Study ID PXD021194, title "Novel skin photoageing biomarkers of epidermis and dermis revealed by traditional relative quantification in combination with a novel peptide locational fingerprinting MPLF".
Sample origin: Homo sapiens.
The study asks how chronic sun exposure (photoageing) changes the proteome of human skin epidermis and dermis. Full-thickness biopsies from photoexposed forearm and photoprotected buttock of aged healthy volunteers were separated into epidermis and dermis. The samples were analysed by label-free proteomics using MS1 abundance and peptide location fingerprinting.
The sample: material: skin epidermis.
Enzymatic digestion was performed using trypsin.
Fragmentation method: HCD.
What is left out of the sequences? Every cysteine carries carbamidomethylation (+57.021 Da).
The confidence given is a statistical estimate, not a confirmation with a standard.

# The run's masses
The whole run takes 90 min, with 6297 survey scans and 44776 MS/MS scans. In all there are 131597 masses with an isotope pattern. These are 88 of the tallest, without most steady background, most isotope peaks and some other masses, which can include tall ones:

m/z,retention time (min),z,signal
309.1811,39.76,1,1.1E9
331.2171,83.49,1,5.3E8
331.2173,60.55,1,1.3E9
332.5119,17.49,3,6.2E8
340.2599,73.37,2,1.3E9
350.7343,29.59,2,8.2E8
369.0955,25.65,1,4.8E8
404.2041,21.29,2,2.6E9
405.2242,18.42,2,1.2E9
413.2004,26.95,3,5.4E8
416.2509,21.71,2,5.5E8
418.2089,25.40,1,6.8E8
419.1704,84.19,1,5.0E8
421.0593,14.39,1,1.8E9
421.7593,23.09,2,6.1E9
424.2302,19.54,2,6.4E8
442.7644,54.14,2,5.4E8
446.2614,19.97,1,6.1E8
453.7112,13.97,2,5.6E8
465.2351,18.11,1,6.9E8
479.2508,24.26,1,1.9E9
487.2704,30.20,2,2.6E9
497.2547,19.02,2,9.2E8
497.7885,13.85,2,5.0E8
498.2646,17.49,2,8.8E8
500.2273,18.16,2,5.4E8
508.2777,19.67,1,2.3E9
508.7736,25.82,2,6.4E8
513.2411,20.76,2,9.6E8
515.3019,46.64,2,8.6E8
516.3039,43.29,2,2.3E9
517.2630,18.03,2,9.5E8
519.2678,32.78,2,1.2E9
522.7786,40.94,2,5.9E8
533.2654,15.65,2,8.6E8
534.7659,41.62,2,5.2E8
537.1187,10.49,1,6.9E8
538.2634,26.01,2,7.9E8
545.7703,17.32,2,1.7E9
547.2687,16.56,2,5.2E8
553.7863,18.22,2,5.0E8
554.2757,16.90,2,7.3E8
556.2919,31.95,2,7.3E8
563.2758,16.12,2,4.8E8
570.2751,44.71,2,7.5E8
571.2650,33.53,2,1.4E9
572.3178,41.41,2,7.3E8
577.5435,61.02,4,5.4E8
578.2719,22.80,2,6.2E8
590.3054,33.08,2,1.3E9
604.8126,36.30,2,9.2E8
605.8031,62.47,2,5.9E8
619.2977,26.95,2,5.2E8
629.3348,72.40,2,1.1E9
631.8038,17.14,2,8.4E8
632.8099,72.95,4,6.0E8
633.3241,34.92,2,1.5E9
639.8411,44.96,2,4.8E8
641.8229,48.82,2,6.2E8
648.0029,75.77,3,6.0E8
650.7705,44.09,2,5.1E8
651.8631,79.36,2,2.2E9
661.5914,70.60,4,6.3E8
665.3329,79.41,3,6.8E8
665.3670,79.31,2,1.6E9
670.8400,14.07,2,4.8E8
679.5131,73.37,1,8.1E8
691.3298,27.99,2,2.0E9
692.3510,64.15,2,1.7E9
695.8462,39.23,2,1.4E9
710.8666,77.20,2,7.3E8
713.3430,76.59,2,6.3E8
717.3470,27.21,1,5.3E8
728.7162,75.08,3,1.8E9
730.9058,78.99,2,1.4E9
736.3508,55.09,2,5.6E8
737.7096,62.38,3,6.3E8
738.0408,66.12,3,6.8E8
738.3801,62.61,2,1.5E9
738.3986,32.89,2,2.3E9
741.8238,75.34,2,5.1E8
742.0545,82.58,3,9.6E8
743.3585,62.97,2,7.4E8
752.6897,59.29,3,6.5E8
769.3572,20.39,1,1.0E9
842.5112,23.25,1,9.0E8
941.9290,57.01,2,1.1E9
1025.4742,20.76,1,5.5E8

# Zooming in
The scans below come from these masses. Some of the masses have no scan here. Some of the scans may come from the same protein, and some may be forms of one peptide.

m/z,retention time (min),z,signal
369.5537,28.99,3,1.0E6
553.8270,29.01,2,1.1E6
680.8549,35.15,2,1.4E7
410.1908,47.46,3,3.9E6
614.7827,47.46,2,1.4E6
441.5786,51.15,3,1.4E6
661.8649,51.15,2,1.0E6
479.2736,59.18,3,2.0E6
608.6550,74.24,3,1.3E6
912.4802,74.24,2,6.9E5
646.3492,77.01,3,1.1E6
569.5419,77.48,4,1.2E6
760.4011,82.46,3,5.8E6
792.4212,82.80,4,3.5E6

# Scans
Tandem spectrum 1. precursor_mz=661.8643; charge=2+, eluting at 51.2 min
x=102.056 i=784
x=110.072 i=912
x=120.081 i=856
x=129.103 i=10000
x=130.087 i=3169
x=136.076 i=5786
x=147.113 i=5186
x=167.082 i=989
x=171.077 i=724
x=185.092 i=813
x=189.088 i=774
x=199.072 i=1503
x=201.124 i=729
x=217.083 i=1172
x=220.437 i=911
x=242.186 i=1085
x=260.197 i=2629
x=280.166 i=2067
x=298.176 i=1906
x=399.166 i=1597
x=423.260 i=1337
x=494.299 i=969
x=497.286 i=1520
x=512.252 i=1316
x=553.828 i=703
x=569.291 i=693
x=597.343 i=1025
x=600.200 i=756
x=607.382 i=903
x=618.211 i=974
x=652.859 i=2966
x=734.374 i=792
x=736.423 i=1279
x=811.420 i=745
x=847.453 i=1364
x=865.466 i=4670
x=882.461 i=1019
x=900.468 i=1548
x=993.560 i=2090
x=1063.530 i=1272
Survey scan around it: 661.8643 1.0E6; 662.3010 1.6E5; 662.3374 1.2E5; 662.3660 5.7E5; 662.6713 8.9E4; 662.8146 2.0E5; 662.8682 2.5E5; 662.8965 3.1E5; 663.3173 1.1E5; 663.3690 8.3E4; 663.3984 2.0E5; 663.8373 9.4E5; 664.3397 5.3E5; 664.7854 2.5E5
ID: ESLKEELAYLK (almost certain)
Protein: Keratin, type I cytoskeletal 14 (KRT14, P02533) (or a close relative)
Peak labels:
129.103 → y1-H2O
136.076 → imm. Y
147.113 → y1
865.466 → y7
130.087 → y1-NH3
652.859 → parent-H2O²⁺
260.197 → y2
993.560 → y8
900.468 → b8
497.286 → y8²⁺
199.072 → b2-H2O
847.453 → y7-H2O
423.260 → y3
736.423 → y6
1063.530 → b9
217.083 → b2
242.186 → y2-H2O
597.343 → y10²⁺
882.461 → b8-H2O
494.299 → y4
607.382 → y5
102.056 → a1
189.088 → a2
811.420 → b7-H2O
201.124 → internal SL
553.828 → y9²⁺
569.291 → b5-H2O

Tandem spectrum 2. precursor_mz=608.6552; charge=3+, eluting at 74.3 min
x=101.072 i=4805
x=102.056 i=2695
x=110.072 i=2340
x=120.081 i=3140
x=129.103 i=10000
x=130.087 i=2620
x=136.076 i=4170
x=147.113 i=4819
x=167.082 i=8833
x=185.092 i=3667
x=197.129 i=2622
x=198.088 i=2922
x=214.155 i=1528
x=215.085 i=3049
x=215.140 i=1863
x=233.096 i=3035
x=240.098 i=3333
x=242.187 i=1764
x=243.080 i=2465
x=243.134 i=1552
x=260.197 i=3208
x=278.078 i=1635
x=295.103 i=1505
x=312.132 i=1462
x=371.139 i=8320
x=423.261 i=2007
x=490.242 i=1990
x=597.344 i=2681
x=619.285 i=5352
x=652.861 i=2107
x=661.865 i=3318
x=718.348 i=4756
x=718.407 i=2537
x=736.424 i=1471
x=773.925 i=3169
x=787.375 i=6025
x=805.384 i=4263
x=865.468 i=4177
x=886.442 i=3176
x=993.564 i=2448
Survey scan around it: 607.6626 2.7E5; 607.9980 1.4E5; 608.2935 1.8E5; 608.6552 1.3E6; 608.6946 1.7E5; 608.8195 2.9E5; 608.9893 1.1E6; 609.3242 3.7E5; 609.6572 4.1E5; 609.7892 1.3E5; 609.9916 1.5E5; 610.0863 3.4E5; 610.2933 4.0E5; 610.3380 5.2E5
Compared with scan 1, this peptide measures about 501.23 Da heavier. The peaks in common include that scan's y1, y2, y3, y6, y7, y8 and y10²⁺.
ID: EMQIESLKEELAYLK (almost certain)
Protein: Keratin, type I cytoskeletal 14 (KRT14, P02533) (or a close relative)
Peak labels:
129.103 → y1-H2O
371.139 → b3-H2O
147.113 → y1
101.072 → imm. Q
865.468 → y7
136.076 → imm. Y
661.865 → y11²⁺
260.197 → y2
773.925 → y13-NH3²⁺
233.096 → a2
102.056 → a1
597.344 → y10²⁺
130.087 → y1-NH3
718.407 → y12²⁺
243.080 → b2-H2O
993.564 → y8
652.861 → y11-H2O²⁺
423.261 → y3
215.140 → internal IE-CO
242.187 → y2-H2O
243.134 → internal IE
736.424 → y6

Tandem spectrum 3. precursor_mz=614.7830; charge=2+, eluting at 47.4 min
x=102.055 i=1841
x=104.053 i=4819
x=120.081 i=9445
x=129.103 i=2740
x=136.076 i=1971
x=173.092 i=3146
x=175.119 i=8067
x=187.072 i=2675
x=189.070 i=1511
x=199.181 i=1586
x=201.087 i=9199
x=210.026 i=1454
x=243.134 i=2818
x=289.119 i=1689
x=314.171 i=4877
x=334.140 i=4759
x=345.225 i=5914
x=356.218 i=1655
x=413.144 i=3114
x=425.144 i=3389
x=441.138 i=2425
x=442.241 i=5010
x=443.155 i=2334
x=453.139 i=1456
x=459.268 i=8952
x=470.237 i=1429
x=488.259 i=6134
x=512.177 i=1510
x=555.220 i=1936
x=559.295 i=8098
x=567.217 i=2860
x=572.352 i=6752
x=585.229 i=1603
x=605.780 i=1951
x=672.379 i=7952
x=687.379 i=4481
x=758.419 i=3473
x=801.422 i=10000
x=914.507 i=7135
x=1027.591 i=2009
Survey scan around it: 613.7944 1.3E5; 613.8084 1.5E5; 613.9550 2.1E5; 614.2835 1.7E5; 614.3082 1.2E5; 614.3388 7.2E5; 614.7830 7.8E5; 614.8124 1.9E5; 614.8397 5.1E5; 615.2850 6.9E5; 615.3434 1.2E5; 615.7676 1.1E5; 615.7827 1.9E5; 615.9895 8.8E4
ID: MSVEADINGLR + an aluminium ion in place of three protons (+23.958 Da) (site open) (highly likely)
Protein: Keratin, type I cytoskeletal 14 (KRT14, P02533) (or a close relative)
Peak labels:
459.268 → y4
175.119 → y1
572.352 → y5
345.225 → y3
442.241 → y4-NH3
104.053 → imm. M
687.379 → y6
758.419 → y7
605.780 → parent-H2O²⁺
453.139 → b4-H2O

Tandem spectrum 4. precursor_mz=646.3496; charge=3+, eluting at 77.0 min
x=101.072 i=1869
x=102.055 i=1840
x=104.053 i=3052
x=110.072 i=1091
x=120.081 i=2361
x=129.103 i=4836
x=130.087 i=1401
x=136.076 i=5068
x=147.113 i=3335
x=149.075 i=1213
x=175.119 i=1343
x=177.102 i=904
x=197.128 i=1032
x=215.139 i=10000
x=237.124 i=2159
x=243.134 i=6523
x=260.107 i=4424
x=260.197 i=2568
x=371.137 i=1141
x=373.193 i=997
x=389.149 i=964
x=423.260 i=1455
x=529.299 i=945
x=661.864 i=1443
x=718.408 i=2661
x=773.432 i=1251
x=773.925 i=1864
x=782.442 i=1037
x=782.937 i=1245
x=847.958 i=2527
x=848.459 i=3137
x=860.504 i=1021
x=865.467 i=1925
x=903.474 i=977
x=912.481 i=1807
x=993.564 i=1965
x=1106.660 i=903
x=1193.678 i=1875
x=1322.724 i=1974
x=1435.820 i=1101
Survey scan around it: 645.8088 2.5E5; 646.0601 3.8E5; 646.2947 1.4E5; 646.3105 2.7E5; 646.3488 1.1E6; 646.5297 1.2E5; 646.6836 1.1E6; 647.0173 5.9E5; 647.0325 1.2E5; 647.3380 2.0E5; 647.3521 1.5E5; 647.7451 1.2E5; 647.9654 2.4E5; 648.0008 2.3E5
Relative to scan 2, this peptide measures about 113.08 Da heavier. Recurring here: scan 2's y1, y2, y3, y7, y8, y11²⁺ and y12²⁺.
ID: LEMQIESLKEELAYLK (almost certain)
Protein: Keratin, type I cytoskeletal 14 (KRT14, P02533) (or a close relative)
Peak labels:
215.139 → a2
243.134 → b2
136.076 → imm. Y
129.103 → y1-H2O
260.107 → internal MQ
147.113 → y1
848.459 → y14²⁺ M+1
104.053 → imm. M
718.408 → y12²⁺
260.197 → y2
847.958 → y14²⁺
1322.724 → y11
993.564 → y8
865.467 → y7
1193.678 → y10
101.072 → imm. Q
773.925 → y13-NH3²⁺
102.055 → imm. E
912.481 → y15²⁺
423.260 → y3
661.864 → y11²⁺
130.087 → y1-NH3
773.432 → y13-H2O²⁺
782.937 → y13²⁺ M+1
371.137 → internal EMQ-H2O
1435.820 → y12
782.442 → y13²⁺
373.193 → internal MQI
903.474 → y15-H2O²⁺
389.149 → internal EMQ
1106.660 → y9

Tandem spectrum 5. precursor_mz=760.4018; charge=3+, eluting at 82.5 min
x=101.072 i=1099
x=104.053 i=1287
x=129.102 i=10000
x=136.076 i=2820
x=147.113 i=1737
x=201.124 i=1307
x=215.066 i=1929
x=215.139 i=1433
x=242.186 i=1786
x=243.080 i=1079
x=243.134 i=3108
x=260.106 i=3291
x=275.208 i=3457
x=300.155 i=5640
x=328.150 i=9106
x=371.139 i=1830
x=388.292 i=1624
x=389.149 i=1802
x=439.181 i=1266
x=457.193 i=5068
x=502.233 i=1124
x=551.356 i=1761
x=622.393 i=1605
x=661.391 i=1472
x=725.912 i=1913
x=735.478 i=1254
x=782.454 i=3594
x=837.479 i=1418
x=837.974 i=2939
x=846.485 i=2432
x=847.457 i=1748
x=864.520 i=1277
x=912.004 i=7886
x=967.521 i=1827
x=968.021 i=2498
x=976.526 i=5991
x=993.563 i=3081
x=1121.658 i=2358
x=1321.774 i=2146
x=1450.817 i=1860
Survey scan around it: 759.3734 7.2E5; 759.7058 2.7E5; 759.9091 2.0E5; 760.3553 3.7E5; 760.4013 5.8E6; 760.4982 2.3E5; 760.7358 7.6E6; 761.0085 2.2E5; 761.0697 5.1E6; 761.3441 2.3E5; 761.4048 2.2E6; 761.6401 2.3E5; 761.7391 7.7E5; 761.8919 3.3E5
ID: (fo)-ADLEMQIESLKEELAYLKK (highly likely)
Protein: Keratin, type I cytoskeletal 14 (KRT14, P02533) (or a close relative)
Peak labels:
129.102 → y1-H2O
328.150 → b3
912.004 → y15²⁺
976.526 → y16²⁺
300.155 → a3
457.193 → b4
782.454 → y13²⁺
275.208 → y2
260.106 → internal MQ
243.134 → internal LE
993.563 → y8
837.974 → y14-NH3²⁺
136.076 → imm. Y
968.021 → y16-NH3²⁺
846.485 → y14²⁺
1121.658 → y9
1321.774 → y11
215.066 → b2
725.912 → y12²⁺
1450.817 → y12
371.139 → internal EMQ-H2O
967.521 → y16-H2O²⁺
389.149 → internal EMQ
242.186 → internal LK
551.356 → y4
147.113 → y1
388.292 → y3
622.393 → y5
661.391 → y11²⁺
215.139 → internal LE-CO
837.479 → y14-H2O²⁺
201.124 → internal SL
104.053 → imm. M
864.520 → y7
439.181 → b4-H2O
735.478 → y6
502.233 → internal LEMQ
101.072 → imm. Q

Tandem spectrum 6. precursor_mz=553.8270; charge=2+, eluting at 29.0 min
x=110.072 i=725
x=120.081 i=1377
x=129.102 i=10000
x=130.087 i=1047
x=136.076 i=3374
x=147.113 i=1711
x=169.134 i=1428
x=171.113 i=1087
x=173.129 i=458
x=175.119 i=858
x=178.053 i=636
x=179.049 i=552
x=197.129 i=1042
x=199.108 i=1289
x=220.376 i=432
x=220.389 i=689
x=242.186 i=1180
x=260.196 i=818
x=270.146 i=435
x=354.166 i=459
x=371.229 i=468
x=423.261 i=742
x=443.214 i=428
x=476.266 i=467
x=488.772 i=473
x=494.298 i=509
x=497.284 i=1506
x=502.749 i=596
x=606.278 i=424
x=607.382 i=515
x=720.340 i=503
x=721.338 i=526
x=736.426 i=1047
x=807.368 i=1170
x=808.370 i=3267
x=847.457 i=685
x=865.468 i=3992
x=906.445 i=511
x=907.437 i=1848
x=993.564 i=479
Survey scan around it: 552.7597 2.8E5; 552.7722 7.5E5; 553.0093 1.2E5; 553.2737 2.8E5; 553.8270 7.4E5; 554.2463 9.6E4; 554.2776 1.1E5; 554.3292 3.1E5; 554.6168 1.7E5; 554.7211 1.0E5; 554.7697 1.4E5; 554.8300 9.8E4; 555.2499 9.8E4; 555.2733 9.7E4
Compared with scan 1, the neutral mass is about 216.07 Da lighter. Recurring here: scan 1's y2, y3, y4, y5, y6, y7, y8 and y8²⁺. Shifted by that mass: scan 1's b9 to 847.457 (b7 here).
ID: LKEELAYLK (almost certain)
Protein: Keratin, type I cytoskeletal 14 (KRT14, P02533) (or a close relative)
Peak labels:
129.102 → y1-H2O
865.468 → y7
136.076 → imm. Y
147.113 → y1
497.284 → y8²⁺
242.186 → b2
130.087 → y1-NH3
736.426 → y6
260.196 → y2
423.261 → y3
847.457 → b7
607.382 → y5
494.298 → y4
993.564 → y8
488.772 → y8-NH3²⁺
371.229 → b3
443.214 → internal EELA

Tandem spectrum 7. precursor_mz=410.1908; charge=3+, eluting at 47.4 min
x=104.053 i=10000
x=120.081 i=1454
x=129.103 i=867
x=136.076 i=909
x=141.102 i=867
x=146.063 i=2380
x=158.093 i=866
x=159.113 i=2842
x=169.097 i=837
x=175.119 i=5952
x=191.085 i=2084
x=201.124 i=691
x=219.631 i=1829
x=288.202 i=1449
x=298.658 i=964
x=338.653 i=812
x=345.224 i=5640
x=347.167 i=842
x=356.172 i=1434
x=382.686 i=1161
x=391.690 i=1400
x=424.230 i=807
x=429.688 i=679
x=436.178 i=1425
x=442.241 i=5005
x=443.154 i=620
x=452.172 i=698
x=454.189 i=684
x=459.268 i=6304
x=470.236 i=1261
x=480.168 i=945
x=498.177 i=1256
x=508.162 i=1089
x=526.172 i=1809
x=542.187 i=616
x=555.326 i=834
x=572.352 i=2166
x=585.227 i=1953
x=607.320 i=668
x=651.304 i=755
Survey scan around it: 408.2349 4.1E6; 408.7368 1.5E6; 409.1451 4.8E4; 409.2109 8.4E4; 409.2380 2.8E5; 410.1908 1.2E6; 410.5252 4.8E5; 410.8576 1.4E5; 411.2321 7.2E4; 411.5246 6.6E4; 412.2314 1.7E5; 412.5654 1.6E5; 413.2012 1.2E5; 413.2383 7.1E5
The same neutral mass as scan 3, at another charge and at about the same time. A modification may sit on another residue here, which would move the fragments between the two sites. Shared peaks include that scan's y1, y3, y4 and y5.
ID: MSVEADINGLR + an aluminium ion in place of three protons (+23.958 Da) (site open) (highly likely)
Protein: Keratin, type I cytoskeletal 14 (KRT14, P02533) (or a close relative)
Peak labels:
104.053 → imm. M
459.268 → y4
175.119 → y1
345.224 → y3
442.241 → y4-NH3
572.352 → y5
191.085 → a2
288.202 → y2
356.172 → y6²⁺
391.690 → y7²⁺
382.686 → y7-H2O²⁺
158.093 → y1-NH3
347.167 → y6-H2O²⁺
555.326 → y5-NH3

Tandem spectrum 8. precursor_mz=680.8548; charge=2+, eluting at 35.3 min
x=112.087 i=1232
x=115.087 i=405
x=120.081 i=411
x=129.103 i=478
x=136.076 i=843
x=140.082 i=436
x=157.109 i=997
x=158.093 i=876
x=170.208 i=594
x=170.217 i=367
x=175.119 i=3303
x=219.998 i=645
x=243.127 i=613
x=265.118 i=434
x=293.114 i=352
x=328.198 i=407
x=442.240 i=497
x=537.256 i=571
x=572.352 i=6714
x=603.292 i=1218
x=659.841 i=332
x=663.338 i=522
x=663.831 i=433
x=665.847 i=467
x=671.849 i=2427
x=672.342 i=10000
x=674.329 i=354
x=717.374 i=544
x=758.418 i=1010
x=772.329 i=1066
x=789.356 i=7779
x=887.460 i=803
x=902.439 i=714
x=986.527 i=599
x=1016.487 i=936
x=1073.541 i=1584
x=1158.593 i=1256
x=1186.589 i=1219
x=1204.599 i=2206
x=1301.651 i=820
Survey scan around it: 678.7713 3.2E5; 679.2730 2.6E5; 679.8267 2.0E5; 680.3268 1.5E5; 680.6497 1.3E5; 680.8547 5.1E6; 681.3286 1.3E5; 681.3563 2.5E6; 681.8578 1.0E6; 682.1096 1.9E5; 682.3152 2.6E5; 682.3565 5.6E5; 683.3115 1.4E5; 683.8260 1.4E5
Compared with scan 3, the neutral mass is about 132.14 Da heavier. Shared peaks include that scan's y1, y5 and y7.
ID: RMSVEADINGLR (almost certain)
Protein: Keratin, type I cytoskeletal 14 (KRT14, P02533) (or a close relative)
Peak labels:
672.342 → parent-NH3²⁺
789.356 → b7
572.352 → y5
175.119 → y1
671.849 → parent-H2O²⁺
1204.599 → y11
1158.593 → a11
112.087 → imm. R-NH3
1186.589 → b11
603.292 → b5
772.329 → b7-NH3
758.418 → y7
157.109 → y1-H2O
1016.487 → b9
158.093 → y1-NH3
887.460 → y8
902.439 → b8
986.527 → y9
537.256 → b10²⁺
442.240 → y4-NH3
328.198 → y3-NH3
674.329 → b6

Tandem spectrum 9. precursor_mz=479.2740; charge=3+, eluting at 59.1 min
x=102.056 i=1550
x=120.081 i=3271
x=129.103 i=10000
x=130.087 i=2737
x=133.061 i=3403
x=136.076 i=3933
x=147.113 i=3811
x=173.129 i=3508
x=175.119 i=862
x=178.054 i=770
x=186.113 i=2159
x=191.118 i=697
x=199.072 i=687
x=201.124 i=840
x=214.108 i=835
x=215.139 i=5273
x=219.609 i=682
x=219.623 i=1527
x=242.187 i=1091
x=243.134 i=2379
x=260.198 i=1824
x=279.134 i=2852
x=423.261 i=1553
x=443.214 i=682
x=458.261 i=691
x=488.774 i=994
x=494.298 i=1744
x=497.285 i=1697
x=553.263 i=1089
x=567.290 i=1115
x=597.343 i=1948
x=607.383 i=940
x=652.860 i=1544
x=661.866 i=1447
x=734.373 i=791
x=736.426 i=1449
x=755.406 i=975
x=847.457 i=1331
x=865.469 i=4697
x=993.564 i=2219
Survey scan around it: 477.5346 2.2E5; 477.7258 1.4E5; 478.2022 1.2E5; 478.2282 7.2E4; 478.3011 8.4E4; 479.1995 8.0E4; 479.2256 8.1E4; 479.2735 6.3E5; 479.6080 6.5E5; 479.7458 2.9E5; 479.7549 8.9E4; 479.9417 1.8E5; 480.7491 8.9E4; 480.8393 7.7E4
Relative to scan 1, the neutral mass is about 113.09 Da heavier. Recurring here: scan 1's y3, y4, y5, y6, y7, y8, y8²⁺ and y10²⁺.
ID: IESLKEELAYLK (almost certain)
Protein: Keratin, type I cytoskeletal 14 (KRT14, P02533) (or a close relative)
Peak labels:
129.103 → y1-H2O
215.139 → a2
865.469 → y7
136.076 → imm. Y
147.113 → y1
173.129 → internal SL-CO
130.087 → y1-NH3
243.134 → b2
993.564 → y8
597.343 → y10²⁺
260.198 → y2
494.298 → y4
497.285 → y8²⁺
423.261 → y3
102.056 → imm. E
652.860 → y11-H2O²⁺
736.426 → y6
661.866 → y11²⁺
847.457 → y7-H2O
242.187 → y2-H2O
488.774 → y8-NH3²⁺
607.383 → y5
201.124 → internal SL
458.261 → internal ESLK
443.214 → internal EELA

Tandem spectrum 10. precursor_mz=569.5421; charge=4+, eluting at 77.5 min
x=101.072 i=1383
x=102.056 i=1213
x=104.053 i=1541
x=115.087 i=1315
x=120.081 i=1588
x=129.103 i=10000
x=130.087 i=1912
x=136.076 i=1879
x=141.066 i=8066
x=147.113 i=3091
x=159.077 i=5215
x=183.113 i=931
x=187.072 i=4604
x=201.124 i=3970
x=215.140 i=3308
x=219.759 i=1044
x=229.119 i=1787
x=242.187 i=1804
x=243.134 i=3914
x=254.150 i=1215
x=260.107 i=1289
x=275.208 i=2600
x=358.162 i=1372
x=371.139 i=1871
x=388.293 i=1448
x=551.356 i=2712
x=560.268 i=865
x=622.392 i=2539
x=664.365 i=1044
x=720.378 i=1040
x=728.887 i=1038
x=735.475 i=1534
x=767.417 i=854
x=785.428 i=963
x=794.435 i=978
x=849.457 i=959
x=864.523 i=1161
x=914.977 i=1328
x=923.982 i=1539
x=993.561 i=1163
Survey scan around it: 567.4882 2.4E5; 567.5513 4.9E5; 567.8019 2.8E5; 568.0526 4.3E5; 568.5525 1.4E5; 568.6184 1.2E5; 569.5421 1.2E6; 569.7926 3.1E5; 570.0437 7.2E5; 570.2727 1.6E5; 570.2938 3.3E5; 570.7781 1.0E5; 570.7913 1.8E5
Against scan 5, the neutral mass is about 4.04 Da lighter. Recurring here: scan 5's y1, y2, y3, y4, y5, y6, y7 and y8.
ID: ADLEMQIESLKEELAYLKK with an aluminium ion in place of three protons (+23.958 Da); the site is not settled (highly likely)
Protein: Keratin, type I cytoskeletal 14 (KRT14, P02533) (or a close relative)
Peak labels:
129.103 → y1-H2O
159.077 → a2
187.072 → b2
201.124 → internal SL
243.134 → internal LE
215.140 → internal LE-CO
147.113 → y1
551.356 → y4
275.208 → y2
622.392 → y5
130.087 → y1-NH3
136.076 → imm. Y
242.187 → internal LK
229.119 → internal DL
104.053 → imm. M
923.982 → y15²⁺
735.475 → y6
388.293 → y3
101.072 → imm. Q
358.162 → internal DLE
914.977 → y15-H2O²⁺
260.107 → internal MQ
102.056 → imm. E
993.561 → y8
864.523 → y7
728.887 → y12-H2O²⁺
794.435 → y13²⁺
785.428 → y13-H2O²⁺
849.457 → y14-H2O²⁺
183.113 → internal SL-H2O

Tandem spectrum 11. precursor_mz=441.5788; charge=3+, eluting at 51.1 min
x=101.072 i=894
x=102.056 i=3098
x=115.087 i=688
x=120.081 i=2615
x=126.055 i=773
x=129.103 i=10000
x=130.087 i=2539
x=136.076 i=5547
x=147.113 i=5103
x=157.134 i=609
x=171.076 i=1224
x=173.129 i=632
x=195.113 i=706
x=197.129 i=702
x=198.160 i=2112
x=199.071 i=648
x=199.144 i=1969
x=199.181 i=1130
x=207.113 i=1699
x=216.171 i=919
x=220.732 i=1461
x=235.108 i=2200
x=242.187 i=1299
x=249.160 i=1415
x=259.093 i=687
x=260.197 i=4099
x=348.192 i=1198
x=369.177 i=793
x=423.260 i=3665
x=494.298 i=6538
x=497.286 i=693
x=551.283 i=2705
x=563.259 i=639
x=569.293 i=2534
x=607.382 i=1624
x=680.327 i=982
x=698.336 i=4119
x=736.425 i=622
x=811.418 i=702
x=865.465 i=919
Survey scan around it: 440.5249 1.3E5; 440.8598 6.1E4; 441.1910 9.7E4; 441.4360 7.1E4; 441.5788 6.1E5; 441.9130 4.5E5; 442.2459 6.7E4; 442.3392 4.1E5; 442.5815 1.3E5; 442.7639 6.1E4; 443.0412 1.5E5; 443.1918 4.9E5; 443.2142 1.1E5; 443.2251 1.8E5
Same neutral mass as scan 1, at another charge and at about the same time. Recurring here: that scan's y1, y2, y3, y4, y5, y6, y7 and y8²⁺.
ID: ESLKEELAYLK (almost certain)
Protein: Keratin, type I cytoskeletal 14 (KRT14, P02533) (or a close relative)
Peak labels:
129.103 → y1-H2O
494.298 → y4
136.076 → imm. Y
147.113 → y1
698.336 → b6-H2O
260.197 → y2
423.260 → y3
102.056 → a1
130.087 → y1-NH3
569.293 → b5-H2O
235.108 → internal AY
207.113 → internal AY-CO
607.382 → y5
242.187 → y2-H2O
348.192 → internal LAY
865.465 → y7
811.418 → b7-H2O
497.286 → y8²⁺
259.093 → internal EE
199.071 → b2-H2O
736.425 → y6

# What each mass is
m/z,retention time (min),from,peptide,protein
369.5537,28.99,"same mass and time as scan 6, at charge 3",LKEELAYLK,KRT14 (or a close relative)
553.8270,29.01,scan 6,LKEELAYLK,KRT14 (or a close relative)
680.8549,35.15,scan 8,RMSVEADINGLR,KRT14 (or a close relative)
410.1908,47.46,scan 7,MSVEADINGLR with an aluminium ion in place of three protons (+23.958 Da); the site is not settled,KRT14 (or a close relative)
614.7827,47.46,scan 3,MSVEADINGLR + an aluminium ion in place of three protons (+23.958 Da) (site open),KRT14 (or a close relative)
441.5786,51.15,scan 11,ESLKEELAYLK,KRT14 (or a close relative)
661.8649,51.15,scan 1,ESLKEELAYLK,KRT14 (or a close relative)
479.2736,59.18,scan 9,IESLKEELAYLK,KRT14 (or a close relative)
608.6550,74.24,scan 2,EMQIESLKEELAYLK,KRT14 (or a close relative)
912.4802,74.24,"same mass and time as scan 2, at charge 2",EMQIESLKEELAYLK,KRT14 (or a close relative)
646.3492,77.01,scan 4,LEMQIESLKEELAYLK,KRT14 (or a close relative)
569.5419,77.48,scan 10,"ADLEMQIESLKEELAYLKK and an aluminium ion in place of three protons (+23.958 Da), position not fixed by the fragments",KRT14 (or a close relative)
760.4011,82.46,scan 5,(fo)-ADLEMQIESLKEELAYLKK,KRT14 (or a close relative)
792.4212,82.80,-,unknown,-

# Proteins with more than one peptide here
- Scans 1, 2, 3, 4, 5, 6, 7, 8, 9, 10 and 11: 8 peptides of Keratin, type I cytoskeletal 14 (KRT14, P02533). These scans cover residues 211-222 and 233-251 of its 472 residues. 3 of the peptides could also come from a close relative.